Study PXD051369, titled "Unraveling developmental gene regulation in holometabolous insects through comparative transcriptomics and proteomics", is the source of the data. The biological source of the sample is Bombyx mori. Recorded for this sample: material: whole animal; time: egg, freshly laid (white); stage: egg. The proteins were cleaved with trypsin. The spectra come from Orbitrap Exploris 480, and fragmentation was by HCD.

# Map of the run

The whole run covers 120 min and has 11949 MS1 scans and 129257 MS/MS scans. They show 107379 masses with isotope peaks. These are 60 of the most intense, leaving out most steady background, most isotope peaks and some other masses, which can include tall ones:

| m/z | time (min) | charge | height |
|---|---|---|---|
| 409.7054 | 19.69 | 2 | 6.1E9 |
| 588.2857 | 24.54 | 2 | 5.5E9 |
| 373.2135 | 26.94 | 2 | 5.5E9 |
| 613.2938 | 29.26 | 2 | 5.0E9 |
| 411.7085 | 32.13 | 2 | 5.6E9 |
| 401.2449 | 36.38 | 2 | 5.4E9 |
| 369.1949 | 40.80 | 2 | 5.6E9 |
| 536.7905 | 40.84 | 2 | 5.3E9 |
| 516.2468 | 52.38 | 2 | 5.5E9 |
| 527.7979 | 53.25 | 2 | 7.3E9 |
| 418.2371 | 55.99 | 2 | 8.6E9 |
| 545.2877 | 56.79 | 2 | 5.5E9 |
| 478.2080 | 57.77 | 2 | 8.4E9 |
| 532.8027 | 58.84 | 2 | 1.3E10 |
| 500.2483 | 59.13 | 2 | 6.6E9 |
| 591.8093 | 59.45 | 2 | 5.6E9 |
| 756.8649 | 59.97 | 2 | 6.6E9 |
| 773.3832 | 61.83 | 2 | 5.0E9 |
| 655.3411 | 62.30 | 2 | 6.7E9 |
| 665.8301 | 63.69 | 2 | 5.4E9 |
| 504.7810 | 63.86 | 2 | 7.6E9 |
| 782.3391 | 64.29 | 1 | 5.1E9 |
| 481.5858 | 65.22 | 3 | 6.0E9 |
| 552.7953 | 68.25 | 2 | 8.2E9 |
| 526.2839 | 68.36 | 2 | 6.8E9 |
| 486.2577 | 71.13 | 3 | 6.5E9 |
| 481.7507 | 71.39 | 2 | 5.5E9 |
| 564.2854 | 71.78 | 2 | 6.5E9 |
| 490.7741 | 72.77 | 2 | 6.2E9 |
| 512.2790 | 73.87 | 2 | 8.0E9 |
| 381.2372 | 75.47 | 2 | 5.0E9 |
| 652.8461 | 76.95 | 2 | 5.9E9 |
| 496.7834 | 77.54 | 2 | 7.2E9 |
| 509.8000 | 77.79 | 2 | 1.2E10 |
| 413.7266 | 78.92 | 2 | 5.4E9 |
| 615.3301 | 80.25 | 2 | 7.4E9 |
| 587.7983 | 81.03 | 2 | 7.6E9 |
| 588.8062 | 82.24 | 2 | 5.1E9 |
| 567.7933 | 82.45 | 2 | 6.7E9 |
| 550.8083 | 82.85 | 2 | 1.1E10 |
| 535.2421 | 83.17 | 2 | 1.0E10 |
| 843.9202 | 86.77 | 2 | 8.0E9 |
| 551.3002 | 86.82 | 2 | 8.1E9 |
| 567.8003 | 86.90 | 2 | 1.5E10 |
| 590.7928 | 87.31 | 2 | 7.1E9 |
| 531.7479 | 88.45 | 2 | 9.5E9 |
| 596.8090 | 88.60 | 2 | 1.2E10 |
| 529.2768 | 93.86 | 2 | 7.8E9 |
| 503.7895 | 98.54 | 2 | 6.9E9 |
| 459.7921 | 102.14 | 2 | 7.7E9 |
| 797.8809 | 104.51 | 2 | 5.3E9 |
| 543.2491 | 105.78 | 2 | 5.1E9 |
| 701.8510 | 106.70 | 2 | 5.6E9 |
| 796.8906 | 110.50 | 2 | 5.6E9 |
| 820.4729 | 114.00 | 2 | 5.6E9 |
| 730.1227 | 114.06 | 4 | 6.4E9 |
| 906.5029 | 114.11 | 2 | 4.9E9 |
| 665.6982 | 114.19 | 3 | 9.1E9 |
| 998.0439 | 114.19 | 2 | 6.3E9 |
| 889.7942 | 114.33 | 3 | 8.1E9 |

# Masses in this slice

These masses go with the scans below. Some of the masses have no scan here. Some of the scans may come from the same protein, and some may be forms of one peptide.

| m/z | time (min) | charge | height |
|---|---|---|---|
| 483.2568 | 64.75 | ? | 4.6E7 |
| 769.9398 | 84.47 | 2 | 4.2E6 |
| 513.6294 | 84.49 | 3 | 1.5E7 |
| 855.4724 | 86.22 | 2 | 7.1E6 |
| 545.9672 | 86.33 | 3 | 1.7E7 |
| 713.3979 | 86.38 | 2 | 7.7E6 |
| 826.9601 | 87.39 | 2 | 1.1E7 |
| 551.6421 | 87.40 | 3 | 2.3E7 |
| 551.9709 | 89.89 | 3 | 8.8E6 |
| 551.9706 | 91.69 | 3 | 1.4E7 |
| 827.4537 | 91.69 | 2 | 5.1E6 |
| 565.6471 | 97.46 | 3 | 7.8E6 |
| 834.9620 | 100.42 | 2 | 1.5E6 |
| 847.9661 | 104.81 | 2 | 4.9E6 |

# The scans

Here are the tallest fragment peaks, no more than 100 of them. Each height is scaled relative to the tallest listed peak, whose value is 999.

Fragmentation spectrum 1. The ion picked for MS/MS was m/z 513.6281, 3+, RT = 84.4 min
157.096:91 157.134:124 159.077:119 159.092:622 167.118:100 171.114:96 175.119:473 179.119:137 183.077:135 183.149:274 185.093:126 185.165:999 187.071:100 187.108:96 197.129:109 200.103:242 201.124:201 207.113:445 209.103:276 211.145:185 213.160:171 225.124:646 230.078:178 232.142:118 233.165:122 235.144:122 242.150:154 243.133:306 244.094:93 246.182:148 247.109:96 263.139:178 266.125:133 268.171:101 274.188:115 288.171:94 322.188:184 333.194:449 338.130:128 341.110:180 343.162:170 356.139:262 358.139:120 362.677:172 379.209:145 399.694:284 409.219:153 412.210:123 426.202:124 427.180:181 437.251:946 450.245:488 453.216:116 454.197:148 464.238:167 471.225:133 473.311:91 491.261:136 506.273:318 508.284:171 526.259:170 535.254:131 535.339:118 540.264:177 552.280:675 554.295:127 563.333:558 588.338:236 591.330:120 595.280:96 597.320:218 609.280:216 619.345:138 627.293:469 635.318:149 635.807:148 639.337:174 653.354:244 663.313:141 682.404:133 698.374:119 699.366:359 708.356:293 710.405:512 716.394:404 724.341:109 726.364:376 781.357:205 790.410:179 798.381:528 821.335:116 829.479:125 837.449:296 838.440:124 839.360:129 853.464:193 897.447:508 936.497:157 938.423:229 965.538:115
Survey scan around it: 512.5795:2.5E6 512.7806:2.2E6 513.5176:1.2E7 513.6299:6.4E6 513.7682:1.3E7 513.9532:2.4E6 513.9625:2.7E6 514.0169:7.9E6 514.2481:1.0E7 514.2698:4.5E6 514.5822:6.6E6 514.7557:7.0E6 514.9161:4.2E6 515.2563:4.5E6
What it could be:
1. IAHGALFLQDNLVK (very strong, 99%)
From: Apolipophorin protein (I, G1UIS8)
Marked peaks: 157.134: a2 | 167.118: b2-H2O | 246.182: y2 | 322.188: b3 | 379.209: b4 | 450.245: b5 | 473.311: y4 | 535.339: a6 | 563.333: b6 | 588.338: y5 | 682.404: a7 | 698.374: y6-H2O | 699.366: y6-NH3 | 710.405: b7 | 716.394: y6 | 829.479: y7

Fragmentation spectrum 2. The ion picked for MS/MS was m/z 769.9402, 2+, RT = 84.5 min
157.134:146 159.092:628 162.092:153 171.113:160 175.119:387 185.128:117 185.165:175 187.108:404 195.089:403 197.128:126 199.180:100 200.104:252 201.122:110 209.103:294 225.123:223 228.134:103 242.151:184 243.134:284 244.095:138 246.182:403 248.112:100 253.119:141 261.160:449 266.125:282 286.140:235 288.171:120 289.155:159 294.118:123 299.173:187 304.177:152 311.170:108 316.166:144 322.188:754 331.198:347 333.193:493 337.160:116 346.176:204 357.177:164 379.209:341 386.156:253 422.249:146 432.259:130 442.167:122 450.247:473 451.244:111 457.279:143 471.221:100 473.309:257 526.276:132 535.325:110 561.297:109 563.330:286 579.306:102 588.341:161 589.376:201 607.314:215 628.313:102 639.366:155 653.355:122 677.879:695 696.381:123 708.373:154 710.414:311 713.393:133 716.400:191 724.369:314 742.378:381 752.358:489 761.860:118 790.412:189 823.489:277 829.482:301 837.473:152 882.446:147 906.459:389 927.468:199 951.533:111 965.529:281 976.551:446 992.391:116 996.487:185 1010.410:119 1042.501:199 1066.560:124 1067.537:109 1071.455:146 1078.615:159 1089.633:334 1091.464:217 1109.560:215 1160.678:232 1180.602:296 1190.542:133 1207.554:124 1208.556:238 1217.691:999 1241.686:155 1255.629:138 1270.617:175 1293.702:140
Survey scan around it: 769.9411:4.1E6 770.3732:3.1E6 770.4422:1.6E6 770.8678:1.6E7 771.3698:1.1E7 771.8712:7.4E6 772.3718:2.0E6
Same neutral mass as scan 1, at another charge and at about the same time. Recurring here: that scan's b4, b5, b6, y2, y4, y5, y6 and y7.
What it could be:
1. IAHGALFLQDNLVK (very strong, 99%)
From: Apolipophorin protein (I, G1UIS8)
Marked peaks: 157.134: a2 | 185.128: b2 | 242.151: int(GAL) | 246.182: y2 | 266.125: int(AHG) | 304.177: b3-H2O | 322.188: b3 | 337.160: int(AHGA) | 357.177: int(LQD) | 379.209: b4 | 422.249: a5 | 450.247: b5 | 471.221: int(LQDN) | 473.309: y4 | 563.330: b6 | 588.341: y5 | 677.879: y12 2+ | 713.393: y13 2+ | 716.400: y6 | 823.489: b8 | 829.482: y7 | 951.533: b9 | 976.551: y8 | 1066.560: b10 | 1089.633: y9 | 1160.678: y10 | 1180.602: b11 | 1217.691: y11 | 1293.702: b12

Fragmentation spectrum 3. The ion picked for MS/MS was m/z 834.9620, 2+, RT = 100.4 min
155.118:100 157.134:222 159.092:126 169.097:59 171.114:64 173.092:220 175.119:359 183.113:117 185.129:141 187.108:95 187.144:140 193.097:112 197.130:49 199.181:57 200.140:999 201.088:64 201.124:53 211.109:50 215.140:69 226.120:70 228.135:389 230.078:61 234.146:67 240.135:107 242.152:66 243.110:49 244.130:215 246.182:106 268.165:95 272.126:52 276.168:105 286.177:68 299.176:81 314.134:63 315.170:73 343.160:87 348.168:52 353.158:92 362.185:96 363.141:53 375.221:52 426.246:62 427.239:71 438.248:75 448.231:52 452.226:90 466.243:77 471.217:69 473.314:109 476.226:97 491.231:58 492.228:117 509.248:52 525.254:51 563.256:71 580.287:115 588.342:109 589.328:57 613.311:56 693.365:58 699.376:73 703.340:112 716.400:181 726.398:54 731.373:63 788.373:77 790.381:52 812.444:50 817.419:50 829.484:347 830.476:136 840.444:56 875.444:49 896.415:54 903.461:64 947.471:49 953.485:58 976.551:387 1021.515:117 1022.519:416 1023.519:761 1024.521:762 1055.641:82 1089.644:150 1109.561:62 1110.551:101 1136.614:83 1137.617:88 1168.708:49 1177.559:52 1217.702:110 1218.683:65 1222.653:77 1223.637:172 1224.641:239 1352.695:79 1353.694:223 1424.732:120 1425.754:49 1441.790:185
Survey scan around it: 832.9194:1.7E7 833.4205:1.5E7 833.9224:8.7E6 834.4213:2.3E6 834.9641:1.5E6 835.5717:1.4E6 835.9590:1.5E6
Compared with scan 2, the neutral mass is about 130.04 Da heavier. Recurring here: that scan's y2, y4, y5, y6, y7, y8, y9 and y11. Shifted by that mass: that scan's b3 to 452.226 (b4 here), b4 to 509.248 (b5 here), b5 to 580.287 (b6 here), b6 to 693.365 (b7 here).
What it could be:
1. NIAH(ox)GALFLQDNLVK (moderate, 70%)
2. other (very weak, 30%)
From: Apolipophorin protein (I, G1UIS8), if the peptide is right
Marked peaks: 200.140: a2 | 211.109: b2-NH3 | 228.135: b2 | 242.152: int(GAL) | 246.182: y2 | 299.176: b3 | 353.158: int(AH(ox)GA) | 452.226: b4 | 473.314: y4 | 491.231: b5-H2O | 492.228: b5-NH3 | 509.248: b5 | 563.256: b6-NH3 | 580.287: b6 | 588.342: y5 | 693.365: b7 | 699.376: y6-NH3 | 716.400: y6 | 812.444: y7-NH3 | 829.484: y7 | 840.444: b8 | 976.551: y8 | 1089.644: y9 | 1217.702: y11 | 1353.694: y12-NH3 | 1424.732: y13-NH3 | 1441.790: y13

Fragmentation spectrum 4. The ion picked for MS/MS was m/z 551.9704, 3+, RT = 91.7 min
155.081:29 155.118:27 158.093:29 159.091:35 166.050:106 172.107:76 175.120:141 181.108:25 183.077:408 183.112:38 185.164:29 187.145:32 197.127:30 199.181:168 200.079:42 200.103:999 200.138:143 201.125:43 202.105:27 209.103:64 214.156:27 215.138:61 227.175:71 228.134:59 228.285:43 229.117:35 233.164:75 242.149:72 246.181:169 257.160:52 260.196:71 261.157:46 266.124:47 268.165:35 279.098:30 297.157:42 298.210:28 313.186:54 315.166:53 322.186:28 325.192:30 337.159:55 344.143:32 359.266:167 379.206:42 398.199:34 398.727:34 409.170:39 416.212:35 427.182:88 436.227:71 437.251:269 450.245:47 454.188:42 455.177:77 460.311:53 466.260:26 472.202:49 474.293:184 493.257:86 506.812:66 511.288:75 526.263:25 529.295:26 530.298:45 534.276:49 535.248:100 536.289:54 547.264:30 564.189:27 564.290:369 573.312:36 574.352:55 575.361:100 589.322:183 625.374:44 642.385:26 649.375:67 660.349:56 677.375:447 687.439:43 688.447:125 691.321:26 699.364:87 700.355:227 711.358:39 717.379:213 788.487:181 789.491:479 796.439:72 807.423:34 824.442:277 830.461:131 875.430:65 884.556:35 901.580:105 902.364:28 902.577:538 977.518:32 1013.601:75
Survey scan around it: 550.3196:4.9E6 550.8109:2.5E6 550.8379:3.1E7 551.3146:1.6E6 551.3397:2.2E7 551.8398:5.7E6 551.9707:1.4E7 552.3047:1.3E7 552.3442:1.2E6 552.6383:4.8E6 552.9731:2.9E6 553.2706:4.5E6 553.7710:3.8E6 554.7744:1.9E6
What it could be:
1. NIAHGALFLQDN(deam)LVK (very strong, 99%)
From: Apolipophorin protein (I, G1UIS8)
Marked peaks: 200.138: a2 | 228.134: b2 | 242.149: int(GAL) | 246.181: y2 | 266.124: int(AHG) | 322.186: int(IAH) | 344.143: int(DN(deam)L) | 359.266: y3 | 379.206: int(IAHG) | 436.227: b4 | 472.202: int(LQDN(deam)) | 474.293: y4 | 493.257: b5 | 547.264: b6-NH3 | 564.290: b6 | 589.322: y5 | 649.375: a7 | 660.349: b7-NH3 | 677.375: b7 | 699.364: y6-H2O | 700.355: y6-NH3 | 717.379: y6 | 807.423: b8-NH3 | 824.442: b8 | 830.461: y7

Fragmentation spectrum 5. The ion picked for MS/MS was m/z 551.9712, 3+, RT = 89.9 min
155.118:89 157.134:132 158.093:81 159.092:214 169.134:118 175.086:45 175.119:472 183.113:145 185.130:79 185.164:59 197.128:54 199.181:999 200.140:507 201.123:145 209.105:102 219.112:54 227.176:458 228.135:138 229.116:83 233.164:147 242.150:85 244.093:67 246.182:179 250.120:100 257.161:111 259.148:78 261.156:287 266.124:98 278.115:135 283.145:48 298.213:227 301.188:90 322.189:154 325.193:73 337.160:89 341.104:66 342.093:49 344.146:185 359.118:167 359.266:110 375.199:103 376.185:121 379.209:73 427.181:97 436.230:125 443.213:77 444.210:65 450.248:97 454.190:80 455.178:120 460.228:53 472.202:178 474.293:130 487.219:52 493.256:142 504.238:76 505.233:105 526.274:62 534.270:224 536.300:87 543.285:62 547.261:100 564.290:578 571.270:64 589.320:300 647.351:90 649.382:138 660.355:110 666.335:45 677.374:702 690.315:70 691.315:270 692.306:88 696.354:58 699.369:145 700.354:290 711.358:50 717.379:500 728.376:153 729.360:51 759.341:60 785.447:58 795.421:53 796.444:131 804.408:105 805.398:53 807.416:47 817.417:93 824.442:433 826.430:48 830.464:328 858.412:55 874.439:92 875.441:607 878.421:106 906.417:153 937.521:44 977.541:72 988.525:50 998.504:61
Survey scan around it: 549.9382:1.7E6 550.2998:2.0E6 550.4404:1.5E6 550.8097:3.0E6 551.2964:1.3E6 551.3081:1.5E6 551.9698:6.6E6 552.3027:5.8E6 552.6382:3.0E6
Same precursor as scan 4, but 2 min earlier. Shared peaks include that scan's b7, b8, y2, y3, y4, y5, y6 and y7.
What it could be:
1. NIAHGALFLQDN(deam)LVK (very strong, 99%)
From: Apolipophorin protein (I, G1UIS8)
Marked peaks: 200.140: a2 | 228.135: b2 | 242.150: int(GAL) | 246.182: y2 | 266.124: int(AHG) | 322.189: int(IAH) | 337.160: int(AHGA) | 344.146: int(DN(deam)L) | 359.118: int(QDN(deam)) | 359.266: y3 | 379.209: int(IAHG) | 436.230: b4 | 443.213: int(DN(deam)LV) | 472.202: int(LQDN(deam)) | 474.293: y4 | 493.256: b5 | 547.261: b6-NH3 | 564.290: b6 | 589.320: y5 | 649.382: a7 | 677.374: b7 | 696.354: b13-NH3 2+ | 699.369: y6-H2O | 700.354: y6-NH3 | 717.379: y6 | 796.444: a8 | 807.416: b8-NH3 | 824.442: b8 | 830.464: y7 | 937.521: b9

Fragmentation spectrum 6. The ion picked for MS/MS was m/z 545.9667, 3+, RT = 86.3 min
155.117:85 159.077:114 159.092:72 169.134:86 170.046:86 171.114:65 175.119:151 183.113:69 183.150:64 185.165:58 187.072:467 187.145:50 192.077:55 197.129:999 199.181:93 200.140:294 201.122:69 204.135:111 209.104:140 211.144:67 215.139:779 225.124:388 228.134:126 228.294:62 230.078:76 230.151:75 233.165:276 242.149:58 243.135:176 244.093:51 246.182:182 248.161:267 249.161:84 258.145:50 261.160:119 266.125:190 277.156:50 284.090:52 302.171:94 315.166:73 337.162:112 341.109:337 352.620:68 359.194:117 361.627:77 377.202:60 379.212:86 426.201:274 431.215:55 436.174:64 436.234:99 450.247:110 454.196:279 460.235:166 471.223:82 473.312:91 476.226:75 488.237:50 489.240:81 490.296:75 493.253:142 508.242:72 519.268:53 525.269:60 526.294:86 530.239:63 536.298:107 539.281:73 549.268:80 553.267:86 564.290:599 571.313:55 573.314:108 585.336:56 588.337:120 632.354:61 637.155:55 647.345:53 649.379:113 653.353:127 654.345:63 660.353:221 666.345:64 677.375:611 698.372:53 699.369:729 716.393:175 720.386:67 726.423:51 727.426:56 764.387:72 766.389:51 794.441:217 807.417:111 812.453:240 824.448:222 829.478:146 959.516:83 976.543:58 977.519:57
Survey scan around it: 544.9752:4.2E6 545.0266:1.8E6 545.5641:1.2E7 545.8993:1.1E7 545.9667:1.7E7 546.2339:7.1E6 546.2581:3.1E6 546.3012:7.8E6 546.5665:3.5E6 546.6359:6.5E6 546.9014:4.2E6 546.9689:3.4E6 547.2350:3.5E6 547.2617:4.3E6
Against scan 4, this peptide measures about 18.01 Da lighter. Shared peaks include that scan's b2, b4, b5, b6, b7, b8 and y2. Shifted by that mass: that scan's y6 to 699.369, y7 to 812.453.
What it could be:
1. NIAHGALFLQ(-nh3)DNLVK (weak, 55%)
2. other (weak, 45%)
From: Apolipophorin protein (I, G1UIS8), if the peptide is right
Marked peaks: 200.140: a2 | 228.134: b2 | 242.149: int(GAL) | 246.182: y2 | 266.125: int(AHG) | 337.162: int(AHGA) | 341.109: int(Q(-nh3)DN) | 379.212: int(IAHG) | 436.234: b4 | 454.196: int(LQ(-nh3)DN) | 473.312: y4 | 476.226: b5-NH3 | 493.253: b5 | 536.298: a6 | 564.290: b6 | 571.313: y5-NH3 | 588.337: y5 | 649.379: a7 | 660.353: b7-NH3 | 677.375: b7 | 699.369: y6 | 794.441: y7-H2O | 807.417: b8-NH3 | 812.453: y7 | 824.448: b8 | 959.516: y8

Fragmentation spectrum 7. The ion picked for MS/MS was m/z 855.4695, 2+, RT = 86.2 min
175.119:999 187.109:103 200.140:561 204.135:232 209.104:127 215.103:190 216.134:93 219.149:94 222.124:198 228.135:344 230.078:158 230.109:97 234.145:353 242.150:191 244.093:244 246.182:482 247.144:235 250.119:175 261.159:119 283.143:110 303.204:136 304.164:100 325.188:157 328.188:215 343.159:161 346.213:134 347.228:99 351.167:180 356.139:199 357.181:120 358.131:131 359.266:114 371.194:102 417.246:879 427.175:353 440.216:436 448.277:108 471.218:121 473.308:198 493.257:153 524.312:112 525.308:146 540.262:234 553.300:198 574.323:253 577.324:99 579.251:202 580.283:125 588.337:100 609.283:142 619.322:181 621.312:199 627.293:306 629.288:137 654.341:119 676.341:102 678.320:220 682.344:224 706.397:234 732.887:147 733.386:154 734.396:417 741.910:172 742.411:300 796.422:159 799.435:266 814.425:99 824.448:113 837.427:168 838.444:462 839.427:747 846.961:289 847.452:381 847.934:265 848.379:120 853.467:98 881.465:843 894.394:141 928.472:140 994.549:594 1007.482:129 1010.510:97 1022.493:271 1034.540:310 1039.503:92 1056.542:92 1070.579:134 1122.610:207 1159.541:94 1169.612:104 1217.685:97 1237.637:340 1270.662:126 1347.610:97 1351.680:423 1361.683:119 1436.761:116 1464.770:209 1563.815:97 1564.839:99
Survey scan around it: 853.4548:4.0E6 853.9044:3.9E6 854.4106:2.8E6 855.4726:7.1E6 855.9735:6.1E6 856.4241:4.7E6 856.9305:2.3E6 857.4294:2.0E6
Compared with scan 5, this peptide measures about 56.03 Da heavier. Shared peaks include scan 5's b2, y2 and y3.
What it could be:
1. NIAH(cam)GALFLQDNLVK (moderate, 75%)
2. other (very weak, 25%)
From: Apolipophorin protein (I, G1UIS8), if the peptide is right
Marked peaks: 200.140: a2 | 228.135: b2 | 242.150: int(GAL) | 246.182: y2 | 343.159: int(DNL) | 357.181: int(LQD) | 359.266: y3 | 471.218: int(LQDN) | 473.308: y4 | 493.257: b4 | 553.300: b10-NH3 2+ | 588.337: y5 | 619.322: b11 2+ | 621.312: b6 | 676.341: b12 2+ | 706.397: y12 2+ | 732.887: b13 2+ | 733.386: b13 2+ isotope | 734.396: b7 | 741.910: y13 2+ | 742.411: y13 2+ isotope | 846.961: p-NH3 2+ | 853.467: a8 | 881.465: b8 | 994.549: b9 | 1122.610: b10 | 1217.685: y11 | 1237.637: b11 | 1351.680: b12 | 1436.761: a13 | 1464.770: b13

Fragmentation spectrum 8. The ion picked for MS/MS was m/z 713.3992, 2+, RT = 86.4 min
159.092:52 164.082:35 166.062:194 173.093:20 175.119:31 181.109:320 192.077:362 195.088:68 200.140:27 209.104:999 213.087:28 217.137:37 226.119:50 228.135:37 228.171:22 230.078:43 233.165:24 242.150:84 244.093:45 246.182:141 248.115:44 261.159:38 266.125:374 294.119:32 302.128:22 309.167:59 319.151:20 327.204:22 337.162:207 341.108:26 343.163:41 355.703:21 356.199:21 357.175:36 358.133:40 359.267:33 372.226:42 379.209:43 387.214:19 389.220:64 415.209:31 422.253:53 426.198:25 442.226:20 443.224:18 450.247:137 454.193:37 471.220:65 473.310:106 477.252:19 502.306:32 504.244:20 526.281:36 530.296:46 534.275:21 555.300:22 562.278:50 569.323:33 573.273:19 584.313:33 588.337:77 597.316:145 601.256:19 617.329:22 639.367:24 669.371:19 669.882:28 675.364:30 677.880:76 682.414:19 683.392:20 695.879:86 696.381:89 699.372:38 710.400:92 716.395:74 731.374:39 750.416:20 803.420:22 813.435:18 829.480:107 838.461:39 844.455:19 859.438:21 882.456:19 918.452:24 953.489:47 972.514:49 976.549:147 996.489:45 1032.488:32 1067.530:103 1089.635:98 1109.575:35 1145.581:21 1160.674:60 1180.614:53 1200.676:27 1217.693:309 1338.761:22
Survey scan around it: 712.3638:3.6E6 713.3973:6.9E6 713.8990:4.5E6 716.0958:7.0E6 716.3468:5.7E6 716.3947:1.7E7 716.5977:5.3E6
Compared with scan 1, the neutral mass is about 113.08 Da lighter. Recurring here: scan 1's y2, y4, y5, y6 and y7. Moved by the same mass: that scan's b3 to 209.104 (b2 here), b4 to 266.125 (b3 here), b5 to 337.162 (b4 here), b6 to 450.247 (b5 here), b7 to 597.316 (b6 here).
What it could be:
1. AHGALFLQDNLVK (very strong, 99%)
From: Apolipophorin protein (I, G1UIS8)
Marked peaks: 181.109: a2 | 195.088: int(HG) | 200.140: int(NL-CO) | 209.104: b2 | 228.135: int(NL) | 228.171: y2-H2O | 230.078: int(DN) | 233.165: int(LF-CO) | 242.150: int(LQ) | 244.093: int(QD) | 246.182: y2 | 248.115: b3-H2O | 261.159: int(LF) | 266.125: b3 | 309.167: a4 | 319.151: b4-H2O | 327.204: int(NLV) | 337.162: b4 | 343.163: int(DNL) | 355.703: b7 2+ | 357.175: int(LQD) | 359.267: y3 | 379.209: int(HGAL) | 389.220: int(FLQ) | 422.253: a5 | 450.247: b5 | 471.220: int(LQDN) | 473.310: y4 | 477.252: b9 2+ | 502.306: int(LFLQ) | 504.244: int(FLQD) | 569.323: a6 | 588.337: y5 | 597.316: b6 | 669.371: y12-NH3 2+ | 677.880: y12 2+ | 699.372: y6-NH3 | 710.400: b7 | 716.395: y6 | 829.480: y7 | 838.461: b8 | 953.489: b9 | 976.549: y8 | 1067.530: b10 | 1089.635: y9 | 1160.674: y10 | 1180.614: b11 | 1200.676: y11-NH3 | 1217.693: y11

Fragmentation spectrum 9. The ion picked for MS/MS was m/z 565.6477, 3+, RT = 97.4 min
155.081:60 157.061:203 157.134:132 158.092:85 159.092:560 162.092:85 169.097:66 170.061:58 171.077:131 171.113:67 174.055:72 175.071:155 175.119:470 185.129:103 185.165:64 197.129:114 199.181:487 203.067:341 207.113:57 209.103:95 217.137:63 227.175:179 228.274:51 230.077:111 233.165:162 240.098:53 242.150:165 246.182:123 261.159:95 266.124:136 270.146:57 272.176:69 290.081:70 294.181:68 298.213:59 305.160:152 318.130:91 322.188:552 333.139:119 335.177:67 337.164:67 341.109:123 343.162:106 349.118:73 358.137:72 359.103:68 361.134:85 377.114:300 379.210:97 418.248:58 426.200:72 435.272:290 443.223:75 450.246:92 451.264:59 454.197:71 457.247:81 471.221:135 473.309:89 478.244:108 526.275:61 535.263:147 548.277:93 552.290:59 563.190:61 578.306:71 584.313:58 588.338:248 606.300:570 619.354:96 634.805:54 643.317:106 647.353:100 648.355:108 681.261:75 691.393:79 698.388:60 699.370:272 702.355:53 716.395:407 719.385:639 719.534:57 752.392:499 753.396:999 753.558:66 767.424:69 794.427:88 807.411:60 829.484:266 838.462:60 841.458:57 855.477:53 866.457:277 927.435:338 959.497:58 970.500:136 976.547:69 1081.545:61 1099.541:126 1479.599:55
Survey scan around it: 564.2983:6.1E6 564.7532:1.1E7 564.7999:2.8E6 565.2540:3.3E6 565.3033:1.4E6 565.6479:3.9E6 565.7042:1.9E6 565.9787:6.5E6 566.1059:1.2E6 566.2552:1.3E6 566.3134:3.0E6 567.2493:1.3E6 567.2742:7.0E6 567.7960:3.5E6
Relative to scan 2, the neutral mass is about 156.06 Da heavier. Shared peaks include scan 2's y2, y4, y5, y6, y7 and y8. Moved by the same mass: scan 2's b3 to 478.244 (b4 here), b4 to 535.263 (b5 here), b5 to 606.300 (b6 here), b6 to 719.385 (b7 here).
What it could be:
1. (ac)-NIAHGALFLQDNLVK (strong, 90%)
From: Apolipophorin protein (I, G1UIS8)
Marked peaks: 157.061: b1 | 242.150: a2 | 246.182: y2 | 266.124: int(AHG) | 270.146: b2 | 322.188: int(IAH) | 337.164: int(AHGA) | 343.162: int(DNL) | 358.137: int(QDN) | 379.210: int(IAHG) | 450.246: a4 | 471.221: int(LQDN) | 473.309: y4 | 478.244: b4 | 535.263: b5 | 578.306: a6 | 588.338: y5 | 606.300: b6 | 691.393: a7 | 698.388: y6-H2O | 699.370: y6-NH3 | 702.355: b7-NH3 | 716.395: y6 | 719.385: b7 | 829.484: y7 | 838.462: a8 | 866.457: b8 | 976.547: y8

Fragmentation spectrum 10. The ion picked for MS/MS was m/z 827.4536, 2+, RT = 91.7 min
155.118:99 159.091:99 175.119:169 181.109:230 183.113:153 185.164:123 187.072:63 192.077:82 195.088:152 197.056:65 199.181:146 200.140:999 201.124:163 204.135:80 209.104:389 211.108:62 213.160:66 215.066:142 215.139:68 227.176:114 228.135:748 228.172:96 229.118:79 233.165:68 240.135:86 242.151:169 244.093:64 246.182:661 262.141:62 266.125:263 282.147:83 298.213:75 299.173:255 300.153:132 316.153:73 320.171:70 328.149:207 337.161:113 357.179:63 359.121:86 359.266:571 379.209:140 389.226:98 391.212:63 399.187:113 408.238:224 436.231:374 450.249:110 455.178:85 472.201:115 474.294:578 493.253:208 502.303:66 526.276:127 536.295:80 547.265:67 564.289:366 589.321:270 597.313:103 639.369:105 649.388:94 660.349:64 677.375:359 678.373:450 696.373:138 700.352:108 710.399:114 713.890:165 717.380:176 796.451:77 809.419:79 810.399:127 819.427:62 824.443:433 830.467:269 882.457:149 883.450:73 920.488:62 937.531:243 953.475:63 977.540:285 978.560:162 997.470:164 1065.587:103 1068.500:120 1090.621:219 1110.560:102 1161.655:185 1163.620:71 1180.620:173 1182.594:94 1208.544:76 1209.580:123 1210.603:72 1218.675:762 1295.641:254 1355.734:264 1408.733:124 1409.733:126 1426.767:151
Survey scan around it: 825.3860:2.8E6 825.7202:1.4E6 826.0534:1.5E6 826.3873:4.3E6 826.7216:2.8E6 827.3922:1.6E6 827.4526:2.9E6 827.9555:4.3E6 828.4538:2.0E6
Same neutral mass as scan 5, in a different charge state, but 2 min later. Shared peaks include scan 5's b8, b9, y2, y3, y4, y5, y6 and y7.
What it could be:
1. NIAHGALFLQDN(deam)LVK (very strong, 99%)
From: Apolipophorin protein (I, G1UIS8)
Marked peaks: 181.109: int(AH-CO) | 185.164: int(LV-CO) | 195.088: int(HG) | 200.140: a2 | 201.124: int(N(deam)L-CO) | 209.104: int(AH) | 211.108: b2-NH3 | 213.160: int(LV) | 228.135: b2 | 228.172: y2-H2O | 229.118: int(N(deam)L) | 242.151: int(LQ) | 244.093: int(QD) | 246.182: y2 | 266.125: int(AHG) | 282.147: b3-NH3 | 299.173: b3 | 337.161: int(AHGA) | 357.179: int(LQD) | 359.121: int(QDN(deam)) | 359.266: y3 | 379.209: int(IAHG) | 408.238: a4 | 436.231: b4 | 474.294: y4 | 493.253: b5 | 502.303: int(LFLQ) | 536.295: a6 | 547.265: b6-NH3 | 564.289: b6 | 589.321: y5 | 660.349: b7-NH3 | 677.375: b7 | 678.373: y12 2+ | 700.352: y6-NH3 | 713.890: y13 2+ | 717.380: y6 | 796.451: a8 | 824.443: b8 | 830.467: y7 | 937.531: b9 | 977.540: y8 | 1065.587: b10 | 1090.621: y9 | 1161.655: y10 | 1180.620: b11 | 1218.675: y11 | 1295.641: b12 | 1355.734: y12 | 1408.733: b13 | 1409.733: b13 isotope | 1426.767: y13

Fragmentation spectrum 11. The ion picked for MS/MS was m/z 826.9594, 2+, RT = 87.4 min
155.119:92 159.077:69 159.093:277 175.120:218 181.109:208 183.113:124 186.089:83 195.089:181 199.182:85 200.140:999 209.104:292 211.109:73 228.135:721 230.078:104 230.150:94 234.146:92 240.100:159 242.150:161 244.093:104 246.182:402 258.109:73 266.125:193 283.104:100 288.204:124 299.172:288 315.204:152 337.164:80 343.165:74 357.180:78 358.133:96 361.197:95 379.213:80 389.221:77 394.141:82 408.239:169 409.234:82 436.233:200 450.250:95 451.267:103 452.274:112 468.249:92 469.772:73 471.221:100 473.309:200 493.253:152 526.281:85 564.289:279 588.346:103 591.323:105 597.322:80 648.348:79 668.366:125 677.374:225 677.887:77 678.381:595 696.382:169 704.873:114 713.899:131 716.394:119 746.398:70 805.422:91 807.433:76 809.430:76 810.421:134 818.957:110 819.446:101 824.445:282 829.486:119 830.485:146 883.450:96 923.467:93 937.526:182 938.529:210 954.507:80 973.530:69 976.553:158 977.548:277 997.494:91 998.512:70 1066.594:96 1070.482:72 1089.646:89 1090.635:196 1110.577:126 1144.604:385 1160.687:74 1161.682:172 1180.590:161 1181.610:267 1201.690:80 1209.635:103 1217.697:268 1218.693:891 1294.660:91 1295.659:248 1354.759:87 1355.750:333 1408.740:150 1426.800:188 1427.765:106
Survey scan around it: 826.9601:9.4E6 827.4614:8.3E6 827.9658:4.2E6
Compared with scan 4, this peptide measures about 0.99 Da lighter. Shared peaks include scan 4's b2, b4, b5, b6, b7, b8 and y2. Shifted by that mass: that scan's y4 to 473.309, y5 to 588.346, y6 to 716.394, y7 to 829.486.
What it could be:
1. NIAHGALFLQDNLVK (very strong, 99%)
From: Apolipophorin protein (I, G1UIS8)
Marked peaks: 200.140: a2 | 211.109: b2-NH3 | 228.135: b2 | 242.150: int(GAL) | 246.182: y2 | 266.125: int(AHG) | 299.172: b3 | 337.164: int(AHGA) | 343.165: int(DNL) | 357.180: int(LQD) | 379.213: int(IAHG) | 389.221: int(FLQ) | 408.239: a4 | 436.233: b4 | 471.221: int(LQDN) | 473.309: y4 | 493.253: b5 | 564.289: b6 | 588.346: y5 | 677.374: b7 | 677.887: y12 2+ | 704.873: y13-NH3 2+ | 716.394: y6 | 824.445: b8 | 829.486: y7 | 937.526: b9 | 938.529: b9 isotope | 976.553: y8 | 1089.646: y9 | 1160.687: y10 | 1180.590: b11 | 1217.697: y11 | 1294.660: b12 | 1354.759: y12 | 1408.740: y13-NH3

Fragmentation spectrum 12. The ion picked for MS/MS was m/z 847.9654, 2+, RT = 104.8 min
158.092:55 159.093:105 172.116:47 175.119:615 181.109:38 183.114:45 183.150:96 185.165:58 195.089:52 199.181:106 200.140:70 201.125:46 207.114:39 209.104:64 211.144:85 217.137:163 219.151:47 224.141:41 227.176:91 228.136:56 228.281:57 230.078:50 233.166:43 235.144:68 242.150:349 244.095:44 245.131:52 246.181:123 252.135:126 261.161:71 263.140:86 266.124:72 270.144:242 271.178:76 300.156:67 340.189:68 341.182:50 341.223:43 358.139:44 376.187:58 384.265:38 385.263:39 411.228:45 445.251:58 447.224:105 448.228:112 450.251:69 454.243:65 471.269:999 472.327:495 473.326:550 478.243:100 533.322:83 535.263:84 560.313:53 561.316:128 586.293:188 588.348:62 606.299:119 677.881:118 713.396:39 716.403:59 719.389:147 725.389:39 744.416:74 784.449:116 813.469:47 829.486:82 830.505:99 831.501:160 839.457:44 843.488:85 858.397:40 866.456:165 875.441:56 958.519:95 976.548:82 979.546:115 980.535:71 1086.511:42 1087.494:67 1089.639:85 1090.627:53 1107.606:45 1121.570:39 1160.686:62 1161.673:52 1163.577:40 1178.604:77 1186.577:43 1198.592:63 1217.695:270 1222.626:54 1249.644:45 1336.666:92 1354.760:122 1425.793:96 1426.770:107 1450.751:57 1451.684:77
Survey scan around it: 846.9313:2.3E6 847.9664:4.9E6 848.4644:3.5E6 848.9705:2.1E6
The same neutral mass as scan 9, at another charge, but 7 min later. Recurring here: that scan's b6, b7, b8, y2, y5, y6, y7 and y8.
What it could be:
1. (ac)-NIAHGALFLQDNLVK (moderate, 65%)
2. other (very weak, 35%)
From: Apolipophorin protein (I, G1UIS8), if the peptide is right
Marked peaks: 242.150: a2 | 246.181: y2 | 252.135: b2-H2O | 266.124: int(AHG) | 270.144: b2 | 341.182: b3 | 358.139: int(QDN) | 450.251: a4 | 478.243: b4 | 535.263: b5 | 588.348: y5 | 606.299: b6 | 677.881: y12 2+ | 713.396: y13 2+ | 716.403: y6 | 719.389: b7 | 725.389: b13 2+ | 829.486: y7 | 839.457: p-NH3 2+ | 866.456: b8 | 958.519: y8-H2O | 976.548: y8 | 979.546: b9 | 1089.639: y9 | 1107.606: b10 | 1160.686: y10 | 1217.695: y11 | 1222.626: b11 | 1336.666: b12 | 1354.760: y12 | 1425.793: y13

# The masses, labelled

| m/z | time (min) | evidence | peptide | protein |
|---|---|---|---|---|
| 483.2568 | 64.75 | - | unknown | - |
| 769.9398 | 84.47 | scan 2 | IAHGALFLQDNLVK | I |
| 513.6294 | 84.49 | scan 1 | IAHGALFLQDNLVK | I |
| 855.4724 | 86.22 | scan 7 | NIAH(cam)GALFLQDNLVK (uncertain) | I, if the peptide is right |
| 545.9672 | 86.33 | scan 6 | NIAHGALFLQ(-nh3)DNLVK (uncertain) | I, if the peptide is right |
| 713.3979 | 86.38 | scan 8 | AHGALFLQDNLVK | I |
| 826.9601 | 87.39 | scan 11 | NIAHGALFLQDNLVK | I |
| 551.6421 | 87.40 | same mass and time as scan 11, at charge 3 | NIAHGALFLQDNLVK | I |
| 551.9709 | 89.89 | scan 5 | NIAHGALFLQDN(deam)LVK | I |
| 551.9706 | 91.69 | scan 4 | NIAHGALFLQDN(deam)LVK | I |
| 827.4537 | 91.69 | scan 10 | NIAHGALFLQDN(deam)LVK | I |
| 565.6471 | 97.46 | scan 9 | (ac)-NIAHGALFLQDNLVK | I |
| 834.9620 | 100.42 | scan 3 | NIAH(ox)GALFLQDNLVK (uncertain) | I, if the peptide is right |
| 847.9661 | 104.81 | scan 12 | (ac)-NIAHGALFLQDNLVK (uncertain) | I, if the peptide is right |

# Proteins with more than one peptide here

- Scans 1, 2, 4, 5, 8, 9, 10 and 11: 3 peptides of Apolipophorin protein (I, G1UIS8). These scans cover residues 2361-2375 of its 3317 residues. Scans 3, 6, 7 and 12 may belong here too.